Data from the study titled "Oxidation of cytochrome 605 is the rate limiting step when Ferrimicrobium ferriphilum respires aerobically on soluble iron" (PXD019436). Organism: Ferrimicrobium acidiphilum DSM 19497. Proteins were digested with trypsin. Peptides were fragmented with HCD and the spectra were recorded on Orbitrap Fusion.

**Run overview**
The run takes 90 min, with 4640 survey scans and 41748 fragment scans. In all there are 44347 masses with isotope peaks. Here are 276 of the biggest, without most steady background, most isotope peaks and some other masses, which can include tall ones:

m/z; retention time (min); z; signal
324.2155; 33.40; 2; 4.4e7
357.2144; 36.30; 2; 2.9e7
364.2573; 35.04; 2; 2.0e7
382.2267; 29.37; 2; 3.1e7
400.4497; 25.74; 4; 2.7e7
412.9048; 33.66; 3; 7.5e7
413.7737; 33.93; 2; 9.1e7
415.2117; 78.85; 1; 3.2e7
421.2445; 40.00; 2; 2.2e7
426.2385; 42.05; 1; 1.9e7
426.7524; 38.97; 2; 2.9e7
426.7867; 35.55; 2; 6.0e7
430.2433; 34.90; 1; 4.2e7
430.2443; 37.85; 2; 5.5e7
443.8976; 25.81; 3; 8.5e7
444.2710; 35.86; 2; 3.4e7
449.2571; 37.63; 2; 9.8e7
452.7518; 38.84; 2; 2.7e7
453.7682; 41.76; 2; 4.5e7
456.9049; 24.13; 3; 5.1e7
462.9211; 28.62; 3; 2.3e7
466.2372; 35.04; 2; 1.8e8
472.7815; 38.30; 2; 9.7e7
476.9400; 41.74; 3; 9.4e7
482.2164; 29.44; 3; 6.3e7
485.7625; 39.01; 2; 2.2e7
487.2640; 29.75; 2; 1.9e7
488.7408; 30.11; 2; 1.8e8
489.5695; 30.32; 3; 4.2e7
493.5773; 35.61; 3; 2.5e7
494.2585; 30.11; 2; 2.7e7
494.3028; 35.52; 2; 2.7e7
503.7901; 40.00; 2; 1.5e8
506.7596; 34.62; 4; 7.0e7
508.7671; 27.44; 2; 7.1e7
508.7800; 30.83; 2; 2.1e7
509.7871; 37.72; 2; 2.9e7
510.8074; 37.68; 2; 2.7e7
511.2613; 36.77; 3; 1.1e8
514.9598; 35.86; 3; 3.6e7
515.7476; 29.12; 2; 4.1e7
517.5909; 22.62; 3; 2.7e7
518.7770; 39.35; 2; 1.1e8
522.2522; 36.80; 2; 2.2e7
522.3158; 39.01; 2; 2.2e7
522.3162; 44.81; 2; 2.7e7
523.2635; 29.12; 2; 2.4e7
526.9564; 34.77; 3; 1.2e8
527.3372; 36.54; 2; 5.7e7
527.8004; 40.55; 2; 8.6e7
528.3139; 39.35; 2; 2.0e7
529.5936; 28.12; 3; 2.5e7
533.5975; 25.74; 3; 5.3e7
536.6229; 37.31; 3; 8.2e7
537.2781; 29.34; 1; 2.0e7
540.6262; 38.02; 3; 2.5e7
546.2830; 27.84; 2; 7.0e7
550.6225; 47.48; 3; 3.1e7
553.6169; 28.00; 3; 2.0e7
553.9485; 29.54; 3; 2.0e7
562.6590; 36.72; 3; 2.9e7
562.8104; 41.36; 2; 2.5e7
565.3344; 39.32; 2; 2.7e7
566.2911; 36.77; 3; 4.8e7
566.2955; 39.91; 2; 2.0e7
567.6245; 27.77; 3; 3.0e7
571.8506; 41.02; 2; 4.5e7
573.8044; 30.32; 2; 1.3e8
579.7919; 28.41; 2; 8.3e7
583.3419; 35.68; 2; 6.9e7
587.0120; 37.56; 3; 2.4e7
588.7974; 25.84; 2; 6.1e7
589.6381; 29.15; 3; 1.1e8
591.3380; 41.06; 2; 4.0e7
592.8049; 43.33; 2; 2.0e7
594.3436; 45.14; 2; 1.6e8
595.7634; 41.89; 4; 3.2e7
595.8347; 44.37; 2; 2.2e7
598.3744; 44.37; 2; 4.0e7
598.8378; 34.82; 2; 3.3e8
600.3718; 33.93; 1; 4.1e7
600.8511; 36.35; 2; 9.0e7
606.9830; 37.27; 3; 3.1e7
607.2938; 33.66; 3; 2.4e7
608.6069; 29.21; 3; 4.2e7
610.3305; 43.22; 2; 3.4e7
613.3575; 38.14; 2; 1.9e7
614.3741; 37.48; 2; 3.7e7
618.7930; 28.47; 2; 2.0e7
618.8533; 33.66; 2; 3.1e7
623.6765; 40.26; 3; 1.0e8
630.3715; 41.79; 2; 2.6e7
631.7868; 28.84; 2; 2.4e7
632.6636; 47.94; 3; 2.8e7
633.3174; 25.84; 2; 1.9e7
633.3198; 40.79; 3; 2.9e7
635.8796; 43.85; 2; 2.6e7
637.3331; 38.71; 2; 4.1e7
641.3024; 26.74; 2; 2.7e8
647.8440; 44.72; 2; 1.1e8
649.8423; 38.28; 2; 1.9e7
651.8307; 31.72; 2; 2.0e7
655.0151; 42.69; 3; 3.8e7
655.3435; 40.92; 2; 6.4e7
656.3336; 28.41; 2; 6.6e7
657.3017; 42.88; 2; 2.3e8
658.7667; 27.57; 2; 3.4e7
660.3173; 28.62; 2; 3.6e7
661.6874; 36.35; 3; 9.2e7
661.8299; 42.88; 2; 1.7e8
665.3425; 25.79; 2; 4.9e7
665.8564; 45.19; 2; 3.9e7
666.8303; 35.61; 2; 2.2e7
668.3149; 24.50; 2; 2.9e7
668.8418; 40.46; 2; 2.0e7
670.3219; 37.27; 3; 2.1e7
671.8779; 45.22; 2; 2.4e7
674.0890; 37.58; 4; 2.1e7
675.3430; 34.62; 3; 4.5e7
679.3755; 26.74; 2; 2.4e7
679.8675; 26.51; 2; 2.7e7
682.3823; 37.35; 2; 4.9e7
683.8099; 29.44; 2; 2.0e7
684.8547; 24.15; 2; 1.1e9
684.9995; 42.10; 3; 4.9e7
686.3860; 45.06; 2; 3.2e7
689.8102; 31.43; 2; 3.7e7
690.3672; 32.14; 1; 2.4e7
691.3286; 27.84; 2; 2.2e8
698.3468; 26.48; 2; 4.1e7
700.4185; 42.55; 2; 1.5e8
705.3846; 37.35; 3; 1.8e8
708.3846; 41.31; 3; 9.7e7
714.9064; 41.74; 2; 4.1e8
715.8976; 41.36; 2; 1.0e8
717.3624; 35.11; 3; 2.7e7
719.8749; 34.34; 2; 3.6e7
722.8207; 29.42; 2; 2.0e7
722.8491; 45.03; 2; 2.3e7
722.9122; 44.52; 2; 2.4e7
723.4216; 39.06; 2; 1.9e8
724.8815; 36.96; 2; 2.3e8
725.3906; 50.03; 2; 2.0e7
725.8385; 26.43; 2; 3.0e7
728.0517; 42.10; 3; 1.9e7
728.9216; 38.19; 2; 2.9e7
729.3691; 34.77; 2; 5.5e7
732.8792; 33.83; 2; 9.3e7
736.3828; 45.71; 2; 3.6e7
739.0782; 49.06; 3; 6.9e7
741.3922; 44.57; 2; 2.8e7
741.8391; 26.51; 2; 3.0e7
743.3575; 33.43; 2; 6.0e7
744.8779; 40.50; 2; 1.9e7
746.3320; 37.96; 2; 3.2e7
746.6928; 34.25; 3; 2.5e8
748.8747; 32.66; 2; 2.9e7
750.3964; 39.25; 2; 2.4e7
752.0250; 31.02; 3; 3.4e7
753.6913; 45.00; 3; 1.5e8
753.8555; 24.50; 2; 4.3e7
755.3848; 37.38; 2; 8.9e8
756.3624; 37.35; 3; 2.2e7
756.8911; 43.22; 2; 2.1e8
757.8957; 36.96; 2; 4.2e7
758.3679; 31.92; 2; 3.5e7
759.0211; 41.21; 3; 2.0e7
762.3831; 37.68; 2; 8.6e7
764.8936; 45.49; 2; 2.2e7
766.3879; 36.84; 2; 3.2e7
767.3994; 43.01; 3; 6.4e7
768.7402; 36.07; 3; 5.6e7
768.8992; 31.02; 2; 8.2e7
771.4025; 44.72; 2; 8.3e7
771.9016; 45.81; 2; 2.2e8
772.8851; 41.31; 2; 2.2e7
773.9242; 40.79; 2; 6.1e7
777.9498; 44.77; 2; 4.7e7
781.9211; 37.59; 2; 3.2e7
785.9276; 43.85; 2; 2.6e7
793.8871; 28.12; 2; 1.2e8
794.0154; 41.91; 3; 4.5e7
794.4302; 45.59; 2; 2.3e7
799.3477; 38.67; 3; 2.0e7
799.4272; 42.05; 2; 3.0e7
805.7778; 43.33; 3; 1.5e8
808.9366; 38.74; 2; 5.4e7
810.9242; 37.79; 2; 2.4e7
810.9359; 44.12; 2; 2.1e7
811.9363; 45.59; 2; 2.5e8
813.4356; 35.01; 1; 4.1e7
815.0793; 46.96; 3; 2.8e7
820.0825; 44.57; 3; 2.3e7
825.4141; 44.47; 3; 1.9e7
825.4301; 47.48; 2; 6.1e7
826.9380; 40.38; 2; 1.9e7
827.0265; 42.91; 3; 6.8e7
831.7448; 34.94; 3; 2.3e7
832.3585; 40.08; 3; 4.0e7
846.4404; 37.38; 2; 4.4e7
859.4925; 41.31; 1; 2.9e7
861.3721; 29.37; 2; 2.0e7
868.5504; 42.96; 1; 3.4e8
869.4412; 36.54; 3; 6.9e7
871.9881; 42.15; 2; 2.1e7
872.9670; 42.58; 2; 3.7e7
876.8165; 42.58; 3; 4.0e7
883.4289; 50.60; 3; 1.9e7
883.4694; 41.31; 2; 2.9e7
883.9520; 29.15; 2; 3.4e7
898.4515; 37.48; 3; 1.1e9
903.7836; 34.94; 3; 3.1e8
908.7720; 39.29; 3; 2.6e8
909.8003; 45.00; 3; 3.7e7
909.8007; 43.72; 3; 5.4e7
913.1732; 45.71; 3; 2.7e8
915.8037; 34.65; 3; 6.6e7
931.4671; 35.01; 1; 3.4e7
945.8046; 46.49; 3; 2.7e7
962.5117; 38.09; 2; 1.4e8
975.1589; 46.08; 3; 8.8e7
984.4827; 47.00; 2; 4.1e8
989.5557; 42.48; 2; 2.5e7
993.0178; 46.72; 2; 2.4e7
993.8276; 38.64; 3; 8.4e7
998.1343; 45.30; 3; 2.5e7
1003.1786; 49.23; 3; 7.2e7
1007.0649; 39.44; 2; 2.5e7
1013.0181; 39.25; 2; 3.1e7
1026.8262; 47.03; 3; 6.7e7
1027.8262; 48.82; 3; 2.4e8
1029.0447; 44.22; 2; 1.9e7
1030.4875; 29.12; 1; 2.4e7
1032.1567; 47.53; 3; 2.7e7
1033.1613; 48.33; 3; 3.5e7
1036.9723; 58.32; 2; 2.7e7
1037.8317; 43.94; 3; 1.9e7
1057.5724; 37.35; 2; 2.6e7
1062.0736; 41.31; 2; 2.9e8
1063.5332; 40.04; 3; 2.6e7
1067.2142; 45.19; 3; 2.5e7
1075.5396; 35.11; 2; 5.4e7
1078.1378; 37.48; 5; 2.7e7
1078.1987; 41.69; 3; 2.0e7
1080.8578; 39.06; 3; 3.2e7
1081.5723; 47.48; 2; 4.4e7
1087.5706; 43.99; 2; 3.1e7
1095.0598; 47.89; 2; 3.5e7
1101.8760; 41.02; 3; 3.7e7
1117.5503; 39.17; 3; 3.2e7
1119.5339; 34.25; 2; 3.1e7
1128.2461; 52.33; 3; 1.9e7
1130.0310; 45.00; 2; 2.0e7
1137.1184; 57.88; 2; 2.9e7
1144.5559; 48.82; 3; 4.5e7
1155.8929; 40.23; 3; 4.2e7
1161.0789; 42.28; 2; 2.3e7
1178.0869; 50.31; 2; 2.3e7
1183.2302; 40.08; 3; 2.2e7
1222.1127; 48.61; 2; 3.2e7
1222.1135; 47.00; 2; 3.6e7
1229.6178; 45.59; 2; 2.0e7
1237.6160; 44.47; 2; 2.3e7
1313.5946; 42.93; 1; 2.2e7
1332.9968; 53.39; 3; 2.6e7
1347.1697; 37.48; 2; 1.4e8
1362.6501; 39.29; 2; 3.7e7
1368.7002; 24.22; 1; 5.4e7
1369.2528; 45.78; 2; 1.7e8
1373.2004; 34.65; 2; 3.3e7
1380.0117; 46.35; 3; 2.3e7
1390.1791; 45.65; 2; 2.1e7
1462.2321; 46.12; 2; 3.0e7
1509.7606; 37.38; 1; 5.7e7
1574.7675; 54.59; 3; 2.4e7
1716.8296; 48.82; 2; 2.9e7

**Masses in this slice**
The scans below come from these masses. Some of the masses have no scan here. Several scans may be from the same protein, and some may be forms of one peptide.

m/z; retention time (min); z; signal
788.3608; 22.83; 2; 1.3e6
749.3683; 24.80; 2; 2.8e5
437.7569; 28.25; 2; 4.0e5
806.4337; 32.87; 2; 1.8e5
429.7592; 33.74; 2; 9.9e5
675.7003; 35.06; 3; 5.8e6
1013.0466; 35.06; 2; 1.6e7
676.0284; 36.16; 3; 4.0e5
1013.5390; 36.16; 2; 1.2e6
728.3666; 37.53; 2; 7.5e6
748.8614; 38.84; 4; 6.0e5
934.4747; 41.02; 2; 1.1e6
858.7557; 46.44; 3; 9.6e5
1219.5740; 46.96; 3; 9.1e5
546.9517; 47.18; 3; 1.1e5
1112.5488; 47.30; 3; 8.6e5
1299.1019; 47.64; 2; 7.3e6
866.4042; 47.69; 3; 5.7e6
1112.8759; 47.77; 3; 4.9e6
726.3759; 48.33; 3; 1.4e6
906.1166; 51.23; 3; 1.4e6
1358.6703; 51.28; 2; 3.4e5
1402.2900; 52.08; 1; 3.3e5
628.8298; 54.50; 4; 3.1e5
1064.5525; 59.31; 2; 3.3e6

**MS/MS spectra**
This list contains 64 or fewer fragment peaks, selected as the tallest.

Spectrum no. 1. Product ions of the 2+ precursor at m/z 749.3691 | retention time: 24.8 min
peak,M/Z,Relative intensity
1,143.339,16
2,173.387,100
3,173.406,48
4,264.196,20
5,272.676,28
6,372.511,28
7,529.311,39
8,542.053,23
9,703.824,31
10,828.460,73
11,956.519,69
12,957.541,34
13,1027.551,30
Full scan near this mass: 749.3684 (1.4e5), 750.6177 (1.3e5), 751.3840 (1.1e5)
Ions assigned:
828.460 → y8
956.519 → y9
529.311 → y5
1027.551 → y10
Sequence: DSGPNAQAEVGPVTR (90%)

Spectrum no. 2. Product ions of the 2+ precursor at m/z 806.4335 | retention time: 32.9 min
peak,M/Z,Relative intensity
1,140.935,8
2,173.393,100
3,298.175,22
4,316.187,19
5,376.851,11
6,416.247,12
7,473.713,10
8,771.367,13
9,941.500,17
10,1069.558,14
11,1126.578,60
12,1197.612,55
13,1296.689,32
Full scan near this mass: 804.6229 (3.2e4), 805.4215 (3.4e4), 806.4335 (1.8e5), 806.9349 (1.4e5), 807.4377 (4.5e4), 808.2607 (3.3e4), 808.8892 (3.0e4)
Ions assigned:
1126.578 → y11
1197.612 → y12
1296.689 → y13
298.175 → b3-H2O
316.187 → b3
941.500 → y9
1069.558 → y10
Sequence: TTIVAGQSSYLSSVAK (90%)

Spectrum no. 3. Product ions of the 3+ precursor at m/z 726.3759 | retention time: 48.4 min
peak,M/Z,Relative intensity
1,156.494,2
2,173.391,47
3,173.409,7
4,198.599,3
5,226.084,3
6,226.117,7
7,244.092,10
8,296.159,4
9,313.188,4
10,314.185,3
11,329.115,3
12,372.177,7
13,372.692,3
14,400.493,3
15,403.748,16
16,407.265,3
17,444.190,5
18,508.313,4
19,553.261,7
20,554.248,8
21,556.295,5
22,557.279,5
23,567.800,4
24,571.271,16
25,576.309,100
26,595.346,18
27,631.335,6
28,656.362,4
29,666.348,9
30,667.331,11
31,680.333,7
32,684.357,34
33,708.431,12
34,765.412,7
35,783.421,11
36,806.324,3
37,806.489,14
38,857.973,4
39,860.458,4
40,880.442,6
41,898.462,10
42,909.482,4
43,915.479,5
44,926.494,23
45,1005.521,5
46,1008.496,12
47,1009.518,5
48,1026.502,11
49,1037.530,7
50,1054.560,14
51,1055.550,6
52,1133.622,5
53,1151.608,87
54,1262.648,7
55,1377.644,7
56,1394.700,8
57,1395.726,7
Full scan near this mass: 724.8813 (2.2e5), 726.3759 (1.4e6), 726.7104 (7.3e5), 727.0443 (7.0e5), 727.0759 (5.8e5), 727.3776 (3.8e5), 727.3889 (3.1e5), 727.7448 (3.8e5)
Ions assigned:
576.309 → y9^2+
1151.608 → y9
684.357 → b6
926.494 → y7
595.346 → y5
571.271 → b5
1054.560 → y8
708.431 → y6
1008.496 → b9-H2O
783.421 → b7
1026.502 → b9
667.331 → b6-NH3
244.092 → int DQ
898.462 → b8
666.348 → b6-H2O
554.248 → b5-NH3
1394.700 → y11
1262.648 → y10-NH3
226.117 → int QP
553.261 → b5-H2O
372.177 → int LEE
765.412 → b7-H2O
1037.530 → y8-NH3
631.335 → y10-H2O^2+
880.442 → b8-H2O
444.190 → int PQW(+31.99)
296.159 → b3-NH3
909.482 → y7-NH3
313.188 → b3
567.800 → y9-NH3^2+
656.362 → a6
508.313 → y4
407.265 → y3
Sequence: QALEELVDQPQW(+31.99)ISTFLK (90%)

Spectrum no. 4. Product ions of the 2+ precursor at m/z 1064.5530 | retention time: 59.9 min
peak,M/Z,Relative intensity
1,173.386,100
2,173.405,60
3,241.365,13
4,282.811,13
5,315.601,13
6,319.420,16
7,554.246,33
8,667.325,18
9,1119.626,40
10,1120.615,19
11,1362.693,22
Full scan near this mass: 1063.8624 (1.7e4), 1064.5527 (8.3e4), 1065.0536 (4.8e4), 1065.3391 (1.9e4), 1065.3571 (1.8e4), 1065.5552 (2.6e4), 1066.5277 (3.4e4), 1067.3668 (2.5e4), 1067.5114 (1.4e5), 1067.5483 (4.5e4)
Ions assigned:
1119.626 → y9
554.246 → b5
1362.693 → y11
667.325 → b6
Sequence: (-17.03)-QALEELVDQPQWISTFLK (60%)

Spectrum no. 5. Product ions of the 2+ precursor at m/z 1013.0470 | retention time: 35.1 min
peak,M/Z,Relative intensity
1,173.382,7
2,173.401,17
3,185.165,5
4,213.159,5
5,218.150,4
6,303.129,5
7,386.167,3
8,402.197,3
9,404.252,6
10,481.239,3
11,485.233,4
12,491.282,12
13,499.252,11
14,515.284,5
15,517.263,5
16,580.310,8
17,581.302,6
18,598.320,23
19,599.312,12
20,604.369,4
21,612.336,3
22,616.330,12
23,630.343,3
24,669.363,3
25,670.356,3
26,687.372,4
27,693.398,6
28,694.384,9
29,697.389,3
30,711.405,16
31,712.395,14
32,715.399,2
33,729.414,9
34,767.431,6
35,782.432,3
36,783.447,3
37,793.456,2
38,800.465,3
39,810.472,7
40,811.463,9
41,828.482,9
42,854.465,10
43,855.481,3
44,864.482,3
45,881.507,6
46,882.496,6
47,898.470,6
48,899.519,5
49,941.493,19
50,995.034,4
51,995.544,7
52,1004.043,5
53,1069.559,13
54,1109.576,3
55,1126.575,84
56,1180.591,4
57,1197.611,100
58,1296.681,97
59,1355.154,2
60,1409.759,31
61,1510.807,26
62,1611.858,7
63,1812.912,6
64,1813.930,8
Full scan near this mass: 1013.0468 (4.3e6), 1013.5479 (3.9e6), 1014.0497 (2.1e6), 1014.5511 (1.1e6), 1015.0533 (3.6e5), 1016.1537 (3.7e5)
Compared with scan 2, the neutral mass is about 413.23 Da heavier. The peaks in common include that scan's y9, y10, y11, y12 and y13. Shifted by that mass: scan 2's b3 to 729.414 (b7 here).
Ions assigned:
1197.611 → y12
1296.681 → y13
1126.575 → y11
1409.759 → y14
1510.807 → y15
598.320 → b6-H2O
941.493 → y9
711.405 → b7-H2O
712.395 → b7-NH3
1069.559 → y10
491.282 → y5
616.330 → b6
599.312 → y12^2+
854.465 → y8
729.414 → b7
828.482 → b8
811.463 → b8-NH3
810.472 → b8-H2O
1611.858 → y16
767.431 → y7
881.507 → b9-H2O
404.252 → y4
882.496 → b9-NH3
899.519 → b9
515.284 → b5
303.129 → int SNT
1004.043 → p-H2O^2+
185.165 → a2
213.159 → b2
1180.591 → y12-NH3
218.150 → y2
604.369 → y6
402.197 → int VSNT
Sequence: IVSNTTIVAGQSSYLSSVAK (99%)

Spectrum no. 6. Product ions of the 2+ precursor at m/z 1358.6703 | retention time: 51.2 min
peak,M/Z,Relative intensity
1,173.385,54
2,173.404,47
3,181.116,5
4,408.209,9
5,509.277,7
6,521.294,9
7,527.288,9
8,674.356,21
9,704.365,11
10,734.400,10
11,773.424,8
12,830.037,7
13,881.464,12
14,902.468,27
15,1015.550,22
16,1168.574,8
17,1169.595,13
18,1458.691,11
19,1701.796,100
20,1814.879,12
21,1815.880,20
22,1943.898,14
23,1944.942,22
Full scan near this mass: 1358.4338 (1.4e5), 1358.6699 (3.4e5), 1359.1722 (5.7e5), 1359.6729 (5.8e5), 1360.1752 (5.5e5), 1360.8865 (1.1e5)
Ions assigned:
1701.796 → y16
902.468 → b8
1015.550 → b9
674.356 → b6
1815.880 → y17 iso1
1943.898 → y18
1814.879 → y17
881.464 → y8
734.400 → y7
521.294 → y5
527.288 → b5
408.209 → y4
1168.574 → y11
773.424 → b7
509.277 → b5-H2O
Sequence: PTLSQFVELPFSSDSAEFNVLSSSK (90%)

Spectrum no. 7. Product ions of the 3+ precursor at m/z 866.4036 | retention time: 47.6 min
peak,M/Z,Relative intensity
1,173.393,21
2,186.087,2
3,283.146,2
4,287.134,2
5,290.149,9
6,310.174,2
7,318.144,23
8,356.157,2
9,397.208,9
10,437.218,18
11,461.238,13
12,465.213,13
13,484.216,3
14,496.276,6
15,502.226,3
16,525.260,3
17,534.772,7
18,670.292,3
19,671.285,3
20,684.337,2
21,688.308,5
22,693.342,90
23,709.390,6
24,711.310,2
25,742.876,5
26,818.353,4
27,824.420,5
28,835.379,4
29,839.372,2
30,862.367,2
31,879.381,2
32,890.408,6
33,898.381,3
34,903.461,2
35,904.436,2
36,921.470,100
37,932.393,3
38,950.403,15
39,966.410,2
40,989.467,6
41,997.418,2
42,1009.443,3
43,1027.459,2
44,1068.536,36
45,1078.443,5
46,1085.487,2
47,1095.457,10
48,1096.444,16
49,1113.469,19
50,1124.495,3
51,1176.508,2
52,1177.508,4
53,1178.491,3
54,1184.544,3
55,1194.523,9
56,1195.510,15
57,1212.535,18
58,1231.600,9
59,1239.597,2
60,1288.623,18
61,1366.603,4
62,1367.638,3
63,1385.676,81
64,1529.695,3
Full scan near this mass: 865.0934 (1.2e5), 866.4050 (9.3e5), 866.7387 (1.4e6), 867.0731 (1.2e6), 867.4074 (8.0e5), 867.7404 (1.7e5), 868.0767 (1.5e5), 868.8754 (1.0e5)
Ions assigned:
921.470 → y8
693.342 → y12^2+
1385.676 → y12
1068.536 → y9
318.144 → int PGY
1113.469 → b9
1212.535 → b10
1288.623 → y11
1096.444 → b9-NH3
950.403 → b8
1195.510 → b10-NH3
465.213 → int PGYF
461.238 → y8^2+
1095.457 → b9-H2O
1231.600 → y10
1194.523 → b10-H2O
397.208 → y3
534.772 → y9^2+
709.390 → y6
496.276 → y4
688.308 → b6
742.876 → y13^2+
824.420 → y7
818.353 → b7-NH3
835.379 → b7
1366.603 → b12
932.393 → b8-H2O
671.285 → b6-NH3
670.292 → b6-H2O
502.226 → b5
1184.544 → a10
484.216 → b5-H2O
903.461 → y8-H2O
310.174 → y2
684.337 → y12-H2O^2+
356.157 → b4-H2O
186.087 → b2
904.436 → y8-NH3
287.134 → b3
Sequence: ANTSQWFDYVPGYFPDNVVSYK (99%)

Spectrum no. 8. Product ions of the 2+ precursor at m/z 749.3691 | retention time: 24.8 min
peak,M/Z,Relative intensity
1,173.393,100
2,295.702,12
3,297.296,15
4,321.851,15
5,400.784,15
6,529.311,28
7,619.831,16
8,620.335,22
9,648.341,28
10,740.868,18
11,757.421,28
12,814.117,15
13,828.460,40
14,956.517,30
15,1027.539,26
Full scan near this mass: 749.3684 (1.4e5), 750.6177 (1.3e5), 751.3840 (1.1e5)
The same precursor as scan 1 and at about the same time. The peaks in common include scan 1's y5, y8 and y9.
Ions assigned:
828.460 → y8
956.517 → y9
529.311 → y5
757.421 → y7
648.341 → y13^2+
620.335 → y12^2+ iso1
619.831 → y12^2+
Sequence: DSGPNAQAEVGPVTR (99%)

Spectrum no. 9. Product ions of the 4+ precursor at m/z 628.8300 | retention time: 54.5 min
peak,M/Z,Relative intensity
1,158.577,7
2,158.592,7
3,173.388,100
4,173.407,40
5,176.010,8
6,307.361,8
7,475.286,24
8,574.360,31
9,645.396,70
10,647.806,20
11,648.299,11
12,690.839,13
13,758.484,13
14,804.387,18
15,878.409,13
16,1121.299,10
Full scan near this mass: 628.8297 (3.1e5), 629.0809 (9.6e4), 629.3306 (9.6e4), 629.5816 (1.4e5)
Ions assigned:
645.396 → y7
574.360 → y6
475.286 → y5
647.806 → b11^2+
804.387 → b14^2+
758.484 → y8
Sequence: LDVEFKEFGNDIAEFIAVGTAVK (90%)

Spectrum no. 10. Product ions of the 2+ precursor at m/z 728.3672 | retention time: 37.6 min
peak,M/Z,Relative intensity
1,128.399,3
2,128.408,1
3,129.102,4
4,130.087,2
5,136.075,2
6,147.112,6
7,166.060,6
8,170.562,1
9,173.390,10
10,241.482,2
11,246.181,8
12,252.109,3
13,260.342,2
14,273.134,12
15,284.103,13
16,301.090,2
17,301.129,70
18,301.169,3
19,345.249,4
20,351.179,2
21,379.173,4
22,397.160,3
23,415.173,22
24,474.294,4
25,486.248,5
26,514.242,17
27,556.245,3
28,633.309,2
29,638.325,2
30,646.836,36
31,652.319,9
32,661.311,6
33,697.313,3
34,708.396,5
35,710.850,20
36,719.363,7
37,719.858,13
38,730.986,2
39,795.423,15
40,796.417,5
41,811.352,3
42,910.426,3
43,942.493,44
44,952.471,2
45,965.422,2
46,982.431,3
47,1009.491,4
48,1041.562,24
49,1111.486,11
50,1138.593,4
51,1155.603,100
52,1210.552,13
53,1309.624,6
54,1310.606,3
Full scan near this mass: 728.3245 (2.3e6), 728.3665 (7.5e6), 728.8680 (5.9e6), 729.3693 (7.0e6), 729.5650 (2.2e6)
Ions assigned:
1155.603 → y10
301.129 → b2
942.493 → y8
646.836 → y11^2+
1041.562 → y9
415.173 → b3
514.242 → b4
795.423 → y7
719.858 → p-NH3^2+
1210.552 → b10
273.134 → a2
1111.486 → b9
246.181 → y2
719.363 → p-H2O^2+
147.112 → y1
1309.624 → b11
661.311 → b5
486.248 → a4
708.396 → y6
474.294 → y4
345.249 → y3
129.102 → y1-H2O
397.160 → b3-H2O
556.245 → b9^2+
252.109 → int HN
638.325 → y11-NH3^2+
136.075 → imm. Y
965.422 → b8-NH3
130.087 → y1-NH3
351.179 → int HNV
Sequence: YHNVFSSFEVVK (99%)

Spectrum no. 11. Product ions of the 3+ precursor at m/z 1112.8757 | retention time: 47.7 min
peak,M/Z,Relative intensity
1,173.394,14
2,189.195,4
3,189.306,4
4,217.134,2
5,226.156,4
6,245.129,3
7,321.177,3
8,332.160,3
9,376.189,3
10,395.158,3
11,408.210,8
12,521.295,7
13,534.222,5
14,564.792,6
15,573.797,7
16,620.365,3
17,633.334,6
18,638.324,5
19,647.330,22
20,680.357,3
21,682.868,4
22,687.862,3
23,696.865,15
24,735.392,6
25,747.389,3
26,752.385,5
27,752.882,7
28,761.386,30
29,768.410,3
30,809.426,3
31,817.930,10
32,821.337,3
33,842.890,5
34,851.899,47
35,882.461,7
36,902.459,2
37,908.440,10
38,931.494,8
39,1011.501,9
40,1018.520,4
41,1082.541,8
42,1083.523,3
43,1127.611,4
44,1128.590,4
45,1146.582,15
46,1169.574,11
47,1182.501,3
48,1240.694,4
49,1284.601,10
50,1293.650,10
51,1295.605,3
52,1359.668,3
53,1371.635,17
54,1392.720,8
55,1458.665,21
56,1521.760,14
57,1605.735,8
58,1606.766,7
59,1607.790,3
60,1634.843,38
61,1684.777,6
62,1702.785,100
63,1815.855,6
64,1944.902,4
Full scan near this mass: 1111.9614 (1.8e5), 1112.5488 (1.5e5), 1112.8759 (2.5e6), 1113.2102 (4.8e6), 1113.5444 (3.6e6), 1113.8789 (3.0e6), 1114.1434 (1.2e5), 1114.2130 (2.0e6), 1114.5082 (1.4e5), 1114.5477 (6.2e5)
Ions assigned:
1702.785 → y16
851.899 → y16^2+
1634.843 → b15
761.386 → b14^2+
647.330 → b12^2+
1458.665 → y14
1371.635 → y13
696.865 → b13^2+
1146.582 → b11
1521.760 → b14
1169.574 → y11
908.440 → y17^2+
1293.650 → b12
1284.601 → y12
817.930 → b15^2+
1011.501 → y9
1392.720 → b13
1605.735 → y15
408.210 → y4
1082.541 → y10
931.494 → b9
573.797 → b11^2+
882.461 → y8
521.295 → y5
752.882 → b14-H2O^2+ iso1
735.392 → y7
564.792 → b11-H2O^2+
1684.777 → y16-H2O
752.385 → b14-H2O^2+
534.222 → int PFSSD
638.324 → b12-H2O^2+
842.890 → y16-H2O^2+
1944.902 → y18
226.156 → int PK
1018.520 → b10
395.158 → b4
687.862 → b13-H2O^2+
321.177 → y3
245.129 → int PF
332.160 → int PFS
376.189 → int FVE
620.365 → y6
217.134 → int PF-CO
Sequence: YSGSPKPTLSQFVELPFSSDSAEFN(+0.98)VLSSSK (99%)

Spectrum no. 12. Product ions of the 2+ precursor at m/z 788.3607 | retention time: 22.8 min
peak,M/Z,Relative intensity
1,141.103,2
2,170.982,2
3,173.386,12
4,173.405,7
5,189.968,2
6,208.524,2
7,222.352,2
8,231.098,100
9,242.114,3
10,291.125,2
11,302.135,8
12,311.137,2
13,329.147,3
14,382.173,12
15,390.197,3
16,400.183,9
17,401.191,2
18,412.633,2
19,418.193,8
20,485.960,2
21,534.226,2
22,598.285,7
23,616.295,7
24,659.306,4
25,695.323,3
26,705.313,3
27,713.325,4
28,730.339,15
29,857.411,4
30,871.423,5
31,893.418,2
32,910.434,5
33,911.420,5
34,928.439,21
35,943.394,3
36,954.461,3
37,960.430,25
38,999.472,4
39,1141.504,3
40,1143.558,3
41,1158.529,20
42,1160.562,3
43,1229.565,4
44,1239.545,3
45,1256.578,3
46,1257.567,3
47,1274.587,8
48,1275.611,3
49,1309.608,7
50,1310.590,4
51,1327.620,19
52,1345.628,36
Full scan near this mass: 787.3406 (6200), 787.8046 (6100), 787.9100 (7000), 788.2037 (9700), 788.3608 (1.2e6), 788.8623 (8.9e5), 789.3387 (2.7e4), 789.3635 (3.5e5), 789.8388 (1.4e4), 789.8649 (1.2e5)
Ions assigned:
231.098 → y2
1345.628 → b15
960.430 → y10
1158.529 → y12
1327.620 → b15-H2O
400.183 → b5-H2O
1274.587 → b14
302.135 → y3
418.193 → b5
616.295 → b7
598.285 → b7-H2O
871.423 → b10
1229.565 → y13
1257.567 → b14-NH3
943.394 → y10-NH3
242.114 → b3-H2O
329.147 → b4-H2O
390.197 → a5
954.461 → b11-H2O
1256.578 → b14-H2O
1141.504 → y12-NH3
Sequence: TSASAPTPSATSTNAPD (90%)

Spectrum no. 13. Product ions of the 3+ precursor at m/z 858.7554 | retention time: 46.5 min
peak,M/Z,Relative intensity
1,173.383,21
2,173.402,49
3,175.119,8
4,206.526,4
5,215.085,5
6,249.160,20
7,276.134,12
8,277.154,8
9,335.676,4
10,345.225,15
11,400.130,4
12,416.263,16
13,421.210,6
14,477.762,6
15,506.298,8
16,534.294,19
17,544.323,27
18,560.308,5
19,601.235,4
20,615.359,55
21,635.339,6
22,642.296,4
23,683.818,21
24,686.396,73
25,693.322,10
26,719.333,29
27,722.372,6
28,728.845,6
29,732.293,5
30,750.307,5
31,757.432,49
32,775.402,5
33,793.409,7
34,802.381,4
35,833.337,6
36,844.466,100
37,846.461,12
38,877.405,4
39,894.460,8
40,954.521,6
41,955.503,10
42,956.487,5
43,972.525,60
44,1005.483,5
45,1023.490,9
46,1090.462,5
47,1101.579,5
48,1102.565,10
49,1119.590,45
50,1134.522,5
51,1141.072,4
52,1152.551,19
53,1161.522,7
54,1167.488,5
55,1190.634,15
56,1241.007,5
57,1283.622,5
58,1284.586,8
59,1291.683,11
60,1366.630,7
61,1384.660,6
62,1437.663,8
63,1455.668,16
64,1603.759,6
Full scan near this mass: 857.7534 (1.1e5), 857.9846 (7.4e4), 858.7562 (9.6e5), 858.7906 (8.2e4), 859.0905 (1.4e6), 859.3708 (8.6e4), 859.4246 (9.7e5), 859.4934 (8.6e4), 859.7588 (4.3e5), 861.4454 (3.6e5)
Ions assigned:
844.466 → y9
686.396 → y7
972.525 → y10
615.359 → y6
757.432 → y8
1119.590 → y11
544.323 → y5
249.160 → a2
1152.551 → b11
534.294 → b5
1455.668 → b14
416.263 → y4
345.225 → y3
1190.634 → y12
276.134 → int FQ
1291.683 → y13
955.503 → y10-NH3
1102.565 → y11-NH3
1023.490 → b10
277.154 → b2
175.119 → y1
506.298 → a5
894.460 → b9
1437.663 → b14-H2O
1366.630 → b13-H2O
793.409 → b8
421.210 → b4
477.762 → y10-H2O^2+
635.339 → b6
954.521 → y10-H2O
722.372 → b7
775.402 → b8-H2O
1101.579 → y11-H2O
1134.522 → b11-H2O
1005.483 → b10-H2O
560.308 → y11^2+
Sequence: YISGITSATEEMTAFQSAAAQAGIR (99%)

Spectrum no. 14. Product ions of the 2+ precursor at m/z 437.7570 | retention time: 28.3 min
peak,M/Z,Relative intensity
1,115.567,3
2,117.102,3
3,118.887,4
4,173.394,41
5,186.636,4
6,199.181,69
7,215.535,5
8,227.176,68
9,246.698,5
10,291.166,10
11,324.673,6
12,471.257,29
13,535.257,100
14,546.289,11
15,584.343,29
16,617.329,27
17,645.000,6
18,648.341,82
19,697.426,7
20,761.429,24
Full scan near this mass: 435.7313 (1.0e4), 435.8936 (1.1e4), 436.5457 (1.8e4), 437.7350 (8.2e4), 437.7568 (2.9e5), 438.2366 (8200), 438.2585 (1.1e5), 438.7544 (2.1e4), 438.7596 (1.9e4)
Ions assigned:
535.257 → y5
648.341 → y6
199.181 → a2
227.176 → b2
471.257 → y5-CH4SO
584.343 → b5
761.429 → y7
291.166 → y3
697.426 → y7-CH4SO
324.673 → y6^2+
Sequence: ILLPM(+15.99)SGK (90%); else ILLP(+15.99)MSGK (5%)
The doubt is over which residue is modified.

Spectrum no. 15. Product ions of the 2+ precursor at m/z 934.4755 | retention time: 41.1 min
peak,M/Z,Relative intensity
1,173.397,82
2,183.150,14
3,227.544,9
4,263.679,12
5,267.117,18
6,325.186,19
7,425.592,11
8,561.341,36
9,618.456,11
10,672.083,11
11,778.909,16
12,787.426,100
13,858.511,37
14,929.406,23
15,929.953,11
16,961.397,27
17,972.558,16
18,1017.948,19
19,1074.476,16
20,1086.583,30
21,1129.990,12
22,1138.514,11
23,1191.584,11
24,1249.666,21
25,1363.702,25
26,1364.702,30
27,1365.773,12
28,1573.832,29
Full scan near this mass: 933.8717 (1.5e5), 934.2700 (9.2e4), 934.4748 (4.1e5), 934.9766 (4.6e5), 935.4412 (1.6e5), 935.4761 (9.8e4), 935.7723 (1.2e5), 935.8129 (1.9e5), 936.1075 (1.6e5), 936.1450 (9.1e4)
Ions assigned:
787.426 → y14^2+
858.511 → y8
561.341 → y5
1086.583 → y10
1364.702 → y12 iso1
1573.832 → y14
1363.702 → y12
1249.666 → y11
325.186 → int PIN
267.117 → a2
778.909 → y14-NH3^2+
972.558 → y9
Sequence: YMPINYNNPTVGPIFK (90%)

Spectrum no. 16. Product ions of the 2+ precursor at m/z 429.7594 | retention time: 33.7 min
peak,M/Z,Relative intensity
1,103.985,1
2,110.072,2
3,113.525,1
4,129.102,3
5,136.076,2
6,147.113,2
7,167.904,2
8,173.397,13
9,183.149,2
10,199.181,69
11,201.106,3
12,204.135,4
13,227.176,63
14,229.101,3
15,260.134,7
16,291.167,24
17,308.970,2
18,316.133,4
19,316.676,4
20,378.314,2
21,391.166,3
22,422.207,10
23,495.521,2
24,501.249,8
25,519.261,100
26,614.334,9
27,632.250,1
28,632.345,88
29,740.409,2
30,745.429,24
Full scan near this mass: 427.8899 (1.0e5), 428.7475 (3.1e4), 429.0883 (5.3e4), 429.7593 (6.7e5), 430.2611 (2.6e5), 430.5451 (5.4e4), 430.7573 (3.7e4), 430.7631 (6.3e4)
Compared with scan 14, this peptide measures about 16.00 Da lighter. Recurring here: scan 14's b2 and y3. Moved by the same mass, divided by the ion's charge: that scan's y5 to 519.261, y6 to 632.345, y6^2+ to 316.676, y7 to 745.429.
Ions assigned:
519.261 → y5
632.345 → y6
199.181 → a2
227.176 → b2
745.429 → y7
291.167 → y3
422.207 → y4
614.334 → y6-H2O
501.249 → y5-H2O
260.134 → y5^2+
316.133 → int PMS
316.676 → y6^2+
204.135 → y2
229.101 → int PM
201.106 → int PM-CO
129.102 → y1-H2O
147.113 → y1
Sequence: ILLPMSGK (99%)

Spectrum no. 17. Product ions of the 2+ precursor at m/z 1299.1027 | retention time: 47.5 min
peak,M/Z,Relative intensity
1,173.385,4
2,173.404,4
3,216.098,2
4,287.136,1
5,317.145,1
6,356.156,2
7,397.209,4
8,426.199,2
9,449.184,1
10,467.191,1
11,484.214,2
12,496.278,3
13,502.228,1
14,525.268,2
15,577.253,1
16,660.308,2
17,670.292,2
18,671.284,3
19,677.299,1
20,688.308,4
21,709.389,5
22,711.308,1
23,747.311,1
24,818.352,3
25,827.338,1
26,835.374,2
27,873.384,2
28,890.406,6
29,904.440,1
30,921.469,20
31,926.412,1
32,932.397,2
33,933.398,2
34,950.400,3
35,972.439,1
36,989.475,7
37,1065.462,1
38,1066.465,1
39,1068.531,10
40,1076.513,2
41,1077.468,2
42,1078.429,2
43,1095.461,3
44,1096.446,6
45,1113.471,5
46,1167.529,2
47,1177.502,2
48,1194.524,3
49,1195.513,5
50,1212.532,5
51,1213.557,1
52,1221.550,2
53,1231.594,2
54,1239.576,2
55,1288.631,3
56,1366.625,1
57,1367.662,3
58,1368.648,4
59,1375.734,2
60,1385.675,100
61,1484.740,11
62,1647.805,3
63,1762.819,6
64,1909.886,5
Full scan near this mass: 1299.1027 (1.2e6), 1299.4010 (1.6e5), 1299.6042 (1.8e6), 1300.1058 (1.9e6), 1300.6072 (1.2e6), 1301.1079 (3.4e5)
The same neutral mass as scan 7, in a different charge state and at about the same time. Shared peaks include scan 7's y3, y4, y6, y8, y9, y10, y11 and y12.
Ions assigned:
1385.675 → y12
921.469 → y8
1484.740 → y13
1068.531 → y9
1762.819 → y15
1096.446 → b9-NH3
1212.532 → b10
1195.513 → b10-NH3
709.389 → y6
1113.471 → b9
1909.886 → y16
688.308 → b6
1368.648 → y12-NH3
397.209 → y3
1288.631 → y11
496.278 → y4
1367.662 → y12-H2O
671.284 → b6-NH3
818.352 → b7-NH3
1095.461 → b9-H2O
1647.805 → y14
1194.524 → b10-H2O
950.400 → b8
484.214 → b5-H2O
525.268 → int PDNVV
835.374 → b7
1231.594 → y10
670.292 → b6-H2O
933.398 → b8-H2O iso1
426.199 → int PDNV
932.397 → b8-H2O
660.308 → a6
356.156 → b4-H2O
216.098 → int NT
287.136 → b3
904.440 → y8-NH3
449.184 → int WFD
317.145 → int TSQ
502.228 → b5
1366.625 → b12
Sequence: ANTSQWFDYVPGYFPDNVVSYK (99%)

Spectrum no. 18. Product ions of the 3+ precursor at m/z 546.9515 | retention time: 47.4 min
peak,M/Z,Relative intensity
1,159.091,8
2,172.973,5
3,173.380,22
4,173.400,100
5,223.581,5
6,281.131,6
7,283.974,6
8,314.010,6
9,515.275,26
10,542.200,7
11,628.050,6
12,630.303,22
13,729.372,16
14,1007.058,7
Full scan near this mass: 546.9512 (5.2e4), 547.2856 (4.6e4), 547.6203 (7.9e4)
Ions assigned:
515.275 → y4
630.303 → y5
729.372 → y6
159.091 → imm. W
Sequence: ATNPLWQVVDGPWR (60%)

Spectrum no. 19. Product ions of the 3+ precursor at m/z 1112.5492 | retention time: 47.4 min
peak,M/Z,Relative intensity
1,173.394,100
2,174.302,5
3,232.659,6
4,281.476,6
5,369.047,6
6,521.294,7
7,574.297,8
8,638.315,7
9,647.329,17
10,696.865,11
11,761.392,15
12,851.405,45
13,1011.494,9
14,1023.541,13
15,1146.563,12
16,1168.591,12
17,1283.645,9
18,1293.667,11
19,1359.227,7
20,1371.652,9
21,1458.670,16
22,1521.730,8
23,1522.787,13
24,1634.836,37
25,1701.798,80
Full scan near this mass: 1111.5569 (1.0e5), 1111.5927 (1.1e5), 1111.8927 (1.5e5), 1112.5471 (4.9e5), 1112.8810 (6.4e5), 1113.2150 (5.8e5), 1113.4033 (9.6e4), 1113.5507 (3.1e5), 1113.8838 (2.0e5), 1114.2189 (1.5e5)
Against scan 11, the neutral mass is about 0.98 Da lighter. Recurring here: that scan's b11, b12, b12^2+, b13^2+, b14^2+, b15 and y5. Shifted by that mass, divided by the ion's charge: scan 11's y11 to 1168.591, y16 to 1701.798, y16^2+ to 851.405.
Ions assigned:
1701.798 → y16
851.405 → y16^2+
1634.836 → b15
647.329 → b12^2+
761.392 → b14^2+
1168.591 → y11
1146.563 → b11
696.865 → b13^2+
1293.667 → b12
638.315 → b12-H2O^2+
521.294 → y5
Sequence: YSGSPKPTLSQFVELPFSSDSAEFNVLSSSK (60%)

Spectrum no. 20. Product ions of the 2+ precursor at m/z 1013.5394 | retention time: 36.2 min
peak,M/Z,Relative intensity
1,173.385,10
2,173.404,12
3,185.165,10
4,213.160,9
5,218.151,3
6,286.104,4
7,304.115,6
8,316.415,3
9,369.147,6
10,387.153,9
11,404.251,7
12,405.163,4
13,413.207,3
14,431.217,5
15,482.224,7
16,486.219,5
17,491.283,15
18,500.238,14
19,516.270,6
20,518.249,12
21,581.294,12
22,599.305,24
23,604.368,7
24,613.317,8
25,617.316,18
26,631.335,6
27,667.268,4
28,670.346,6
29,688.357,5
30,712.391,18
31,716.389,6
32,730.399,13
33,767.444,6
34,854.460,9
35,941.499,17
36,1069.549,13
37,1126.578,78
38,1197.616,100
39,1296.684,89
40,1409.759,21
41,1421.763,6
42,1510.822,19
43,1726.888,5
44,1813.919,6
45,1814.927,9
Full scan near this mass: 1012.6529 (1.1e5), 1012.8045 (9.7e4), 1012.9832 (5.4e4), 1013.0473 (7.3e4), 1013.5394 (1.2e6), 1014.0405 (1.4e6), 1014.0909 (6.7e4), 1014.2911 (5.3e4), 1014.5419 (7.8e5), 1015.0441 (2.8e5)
Compared with scan 5, this peptide measures about 0.98 Da heavier. Shared peaks include that scan's y9, y10, y11, y12, y12^2+, y13, y14 and y15. Moved by the same mass: scan 5's b5 to 516.270, b6 to 617.316, b7 to 730.399.
Ions assigned:
1197.616 → y12
1296.684 → y13
1126.578 → y11
599.305 → y12^2+
1409.759 → y14
1510.822 → y15
617.316 → b6
712.391 → b7-H2O
941.499 → y9
491.283 → y5
1069.549 → y10
730.399 → b7
185.165 → a2
213.160 → b2
1814.927 → y18 iso1
854.460 → y8
404.251 → y4
604.368 → y6
304.115 → int SN(+0.98)T
1813.919 → y18
516.270 → b5
1726.888 → y17
431.217 → int N(+0.98)TTI
286.104 → int SN(+0.98)T-H2O
405.163 → int SN(+0.98)TT
218.151 → y2
Sequence: IVSN(+0.98)TTIVAGQSSYLSSVAK (95%)

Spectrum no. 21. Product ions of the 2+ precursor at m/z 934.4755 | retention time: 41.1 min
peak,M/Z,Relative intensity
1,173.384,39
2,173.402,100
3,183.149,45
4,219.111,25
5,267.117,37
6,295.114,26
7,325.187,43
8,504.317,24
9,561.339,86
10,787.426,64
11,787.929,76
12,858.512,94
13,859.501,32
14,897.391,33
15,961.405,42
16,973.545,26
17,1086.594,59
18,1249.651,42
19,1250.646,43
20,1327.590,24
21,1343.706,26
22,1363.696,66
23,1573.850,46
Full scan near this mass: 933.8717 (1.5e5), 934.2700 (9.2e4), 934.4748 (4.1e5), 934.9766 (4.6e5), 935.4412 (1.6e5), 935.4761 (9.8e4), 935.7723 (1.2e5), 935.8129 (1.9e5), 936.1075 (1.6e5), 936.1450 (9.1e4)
Same precursor as scan 15 and at about the same time. Recurring here: that scan's y5, y8, y10, y11, y12, y14 and y14^2+.
Ions assigned:
858.512 → y8
561.339 → y5
787.929 → y14^2+ iso1
1363.696 → y12
787.426 → y14^2+
1086.594 → y10
1573.850 → y14
1250.646 → y11 iso1
325.187 → int PIN
1249.651 → y11
267.117 → a2
295.114 → b2
504.317 → y4
Sequence: YMPINYNNPTVGPIFK (90%)

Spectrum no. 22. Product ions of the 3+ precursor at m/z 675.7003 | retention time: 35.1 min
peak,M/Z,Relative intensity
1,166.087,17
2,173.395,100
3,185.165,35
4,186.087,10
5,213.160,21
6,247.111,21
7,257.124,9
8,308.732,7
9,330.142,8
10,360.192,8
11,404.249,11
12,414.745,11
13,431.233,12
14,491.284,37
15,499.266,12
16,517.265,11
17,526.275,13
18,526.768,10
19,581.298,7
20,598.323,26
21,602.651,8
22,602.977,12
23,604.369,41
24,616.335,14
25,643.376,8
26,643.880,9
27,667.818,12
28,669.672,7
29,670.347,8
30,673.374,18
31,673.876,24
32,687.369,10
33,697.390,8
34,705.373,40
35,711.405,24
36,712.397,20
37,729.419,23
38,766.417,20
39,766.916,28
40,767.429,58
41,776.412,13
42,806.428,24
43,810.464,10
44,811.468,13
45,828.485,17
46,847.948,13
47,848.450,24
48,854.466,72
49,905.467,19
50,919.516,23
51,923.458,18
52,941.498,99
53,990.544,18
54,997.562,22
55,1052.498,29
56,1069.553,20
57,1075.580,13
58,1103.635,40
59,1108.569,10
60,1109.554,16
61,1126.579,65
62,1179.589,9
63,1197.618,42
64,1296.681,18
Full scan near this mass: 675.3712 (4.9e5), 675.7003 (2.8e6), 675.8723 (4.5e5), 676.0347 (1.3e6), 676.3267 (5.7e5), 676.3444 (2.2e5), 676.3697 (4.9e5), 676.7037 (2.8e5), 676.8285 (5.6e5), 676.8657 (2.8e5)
The same neutral mass as scan 5, at another charge and at about the same time. The peaks in common include scan 5's y6, y7, y8, y9, y10, y11, y12 and y13.
Ions assigned:
941.498 → y9
854.466 → y8
1126.579 → y11
767.429 → y7
1197.618 → y12
604.369 → y6
491.284 → y5
185.165 → a2
598.323 → b6-H2O
711.405 → b7-H2O
806.428 → y16^2+
729.419 → b7
213.160 → b2
1069.553 → y10
712.397 → b7-NH3
1296.681 → y13
828.485 → b8
1109.554 → y11-NH3
616.335 → b6
526.275 → y10-H2O^2+
811.468 → b8-NH3
404.249 → y4
526.768 → y10-NH3^2+
810.464 → b8-H2O
1108.569 → y11-H2O
186.087 → int GQ
1179.589 → y12-H2O
257.124 → int AGQ
Sequence: IVSNTTIVAGQSSYLSSVAK (99%)

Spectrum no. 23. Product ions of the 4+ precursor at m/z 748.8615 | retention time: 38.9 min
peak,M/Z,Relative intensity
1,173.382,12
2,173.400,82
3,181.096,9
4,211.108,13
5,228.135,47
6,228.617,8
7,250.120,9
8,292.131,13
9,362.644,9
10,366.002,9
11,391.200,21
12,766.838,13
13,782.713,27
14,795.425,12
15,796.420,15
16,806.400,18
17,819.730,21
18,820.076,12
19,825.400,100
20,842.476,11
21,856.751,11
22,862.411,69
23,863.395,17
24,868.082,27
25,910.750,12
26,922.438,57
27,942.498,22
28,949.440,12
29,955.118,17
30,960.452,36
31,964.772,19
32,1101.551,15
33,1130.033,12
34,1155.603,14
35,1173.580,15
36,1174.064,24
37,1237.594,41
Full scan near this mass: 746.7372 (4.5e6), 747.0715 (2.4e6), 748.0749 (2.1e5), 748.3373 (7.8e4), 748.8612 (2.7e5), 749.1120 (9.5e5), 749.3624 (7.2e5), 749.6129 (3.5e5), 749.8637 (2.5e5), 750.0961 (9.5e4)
Against scan 10, this peptide measures about 1536.70 Da heavier. Recurring here: scan 10's y7, y8 and y10.
Ions assigned:
825.400 → y22^3+
922.438 → y24^3+
228.135 → b2
1237.594 → y22^2+
960.452 → y25^3+
868.082 → y23^3+
782.713 → y20^3+
942.498 → y8
391.200 → b3
806.400 → y21^3+
1173.580 → y20^2+
1101.551 → y18^2+
1155.603 → y10
211.108 → b2-NH3
292.131 → int YQ
795.425 → y7
949.440 → b25^3+
1130.033 → y19^2+
Sequence: INYQGASGNENFNKYHNVFSSFEVVK (90%)

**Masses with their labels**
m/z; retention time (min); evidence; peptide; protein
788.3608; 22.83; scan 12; TSASAPTPSATSTNAPD; appA1
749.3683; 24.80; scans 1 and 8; DSGPNAQAEVGPVTR; Leucine-binding protein domain-containing protein (A0A0D8FSZ8)
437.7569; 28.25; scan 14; ILLPM(+15.99)SGK (site uncertain); Leucine-binding protein domain-containing protein (A0A0D8FSZ8)
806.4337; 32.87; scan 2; TTIVAGQSSYLSSVAK; Leucine-binding protein domain-containing protein (A0A0D8FSZ8)
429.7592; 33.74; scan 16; ILLPMSGK; Leucine-binding protein domain-containing protein (A0A0D8FSZ8)
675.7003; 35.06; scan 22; IVSNTTIVAGQSSYLSSVAK; Leucine-binding protein domain-containing protein (A0A0D8FSZ8)
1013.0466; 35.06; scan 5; IVSNTTIVAGQSSYLSSVAK; Leucine-binding protein domain-containing protein (A0A0D8FSZ8)
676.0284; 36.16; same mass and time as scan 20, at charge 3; IVSN(+0.98)TTIVAGQSSYLSSVAK; Leucine-binding protein domain-containing protein (A0A0D8FSZ8)
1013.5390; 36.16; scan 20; IVSN(+0.98)TTIVAGQSSYLSSVAK; Leucine-binding protein domain-containing protein (A0A0D8FSZ8)
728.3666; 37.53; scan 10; YHNVFSSFEVVK; Leucine-binding protein domain-containing protein (A0A0D8FSZ8)
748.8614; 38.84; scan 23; INYQGASGNENFNKYHNVFSSFEVVK; Leucine-binding protein domain-containing protein (A0A0D8FSZ8)
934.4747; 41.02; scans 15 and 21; YMPINYNNPTVGPIFK; appA1
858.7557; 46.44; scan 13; YISGITSATEEMTAFQSAAAQAGIR; appA1
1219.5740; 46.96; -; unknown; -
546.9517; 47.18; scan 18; ATNPLWQVVDGPWR (uncertain); appA1, if the peptide is right
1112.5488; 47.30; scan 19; YSGSPKPTLSQFVELPFSSDSAEFNVLSSSK (uncertain); appA1, if the peptide is right
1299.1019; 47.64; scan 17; ANTSQWFDYVPGYFPDNVVSYK; appA1
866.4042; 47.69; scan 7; ANTSQWFDYVPGYFPDNVVSYK; appA1
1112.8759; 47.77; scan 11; YSGSPKPTLSQFVELPFSSDSAEFN(+0.98)VLSSSK; appA1
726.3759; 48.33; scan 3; QALEELVDQPQW(+31.99)ISTFLK; appA1
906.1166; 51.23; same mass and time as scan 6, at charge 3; PTLSQFVELPFSSDSAEFNVLSSSK; appA1
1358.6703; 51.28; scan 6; PTLSQFVELPFSSDSAEFNVLSSSK; appA1
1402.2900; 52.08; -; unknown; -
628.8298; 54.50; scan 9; LDVEFKEFGNDIAEFIAVGTAVK; Heavy metal-binding domain-containing protein (A0A0D8FQK1)
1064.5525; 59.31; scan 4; (-17.03)-QALEELVDQPQWISTFLK (uncertain); appA1, if the peptide is right

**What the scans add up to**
- Scans 1, 2, 5, 8, 10, 14, 16, 20, 22 and 23: 6 peptides of Leucine-binding protein domain-containing protein (FEAC_21700, A0A0D8FSZ8). These scans cover residues 58-65, 195-209, 218-237 and 387-412 of its 434 residues.
- Scans 3, 6, 7, 11, 12, 13, 15, 17 and 21: 7 peptides of Oligopeptide-binding protein AppA (appA1, A0A0D8FR19). These scans cover residues 143-164, 202-218, 273-303, 338-353, 359-376 and 455-479 of its 615 residues. Scans 4, 18 and 19 may belong here too.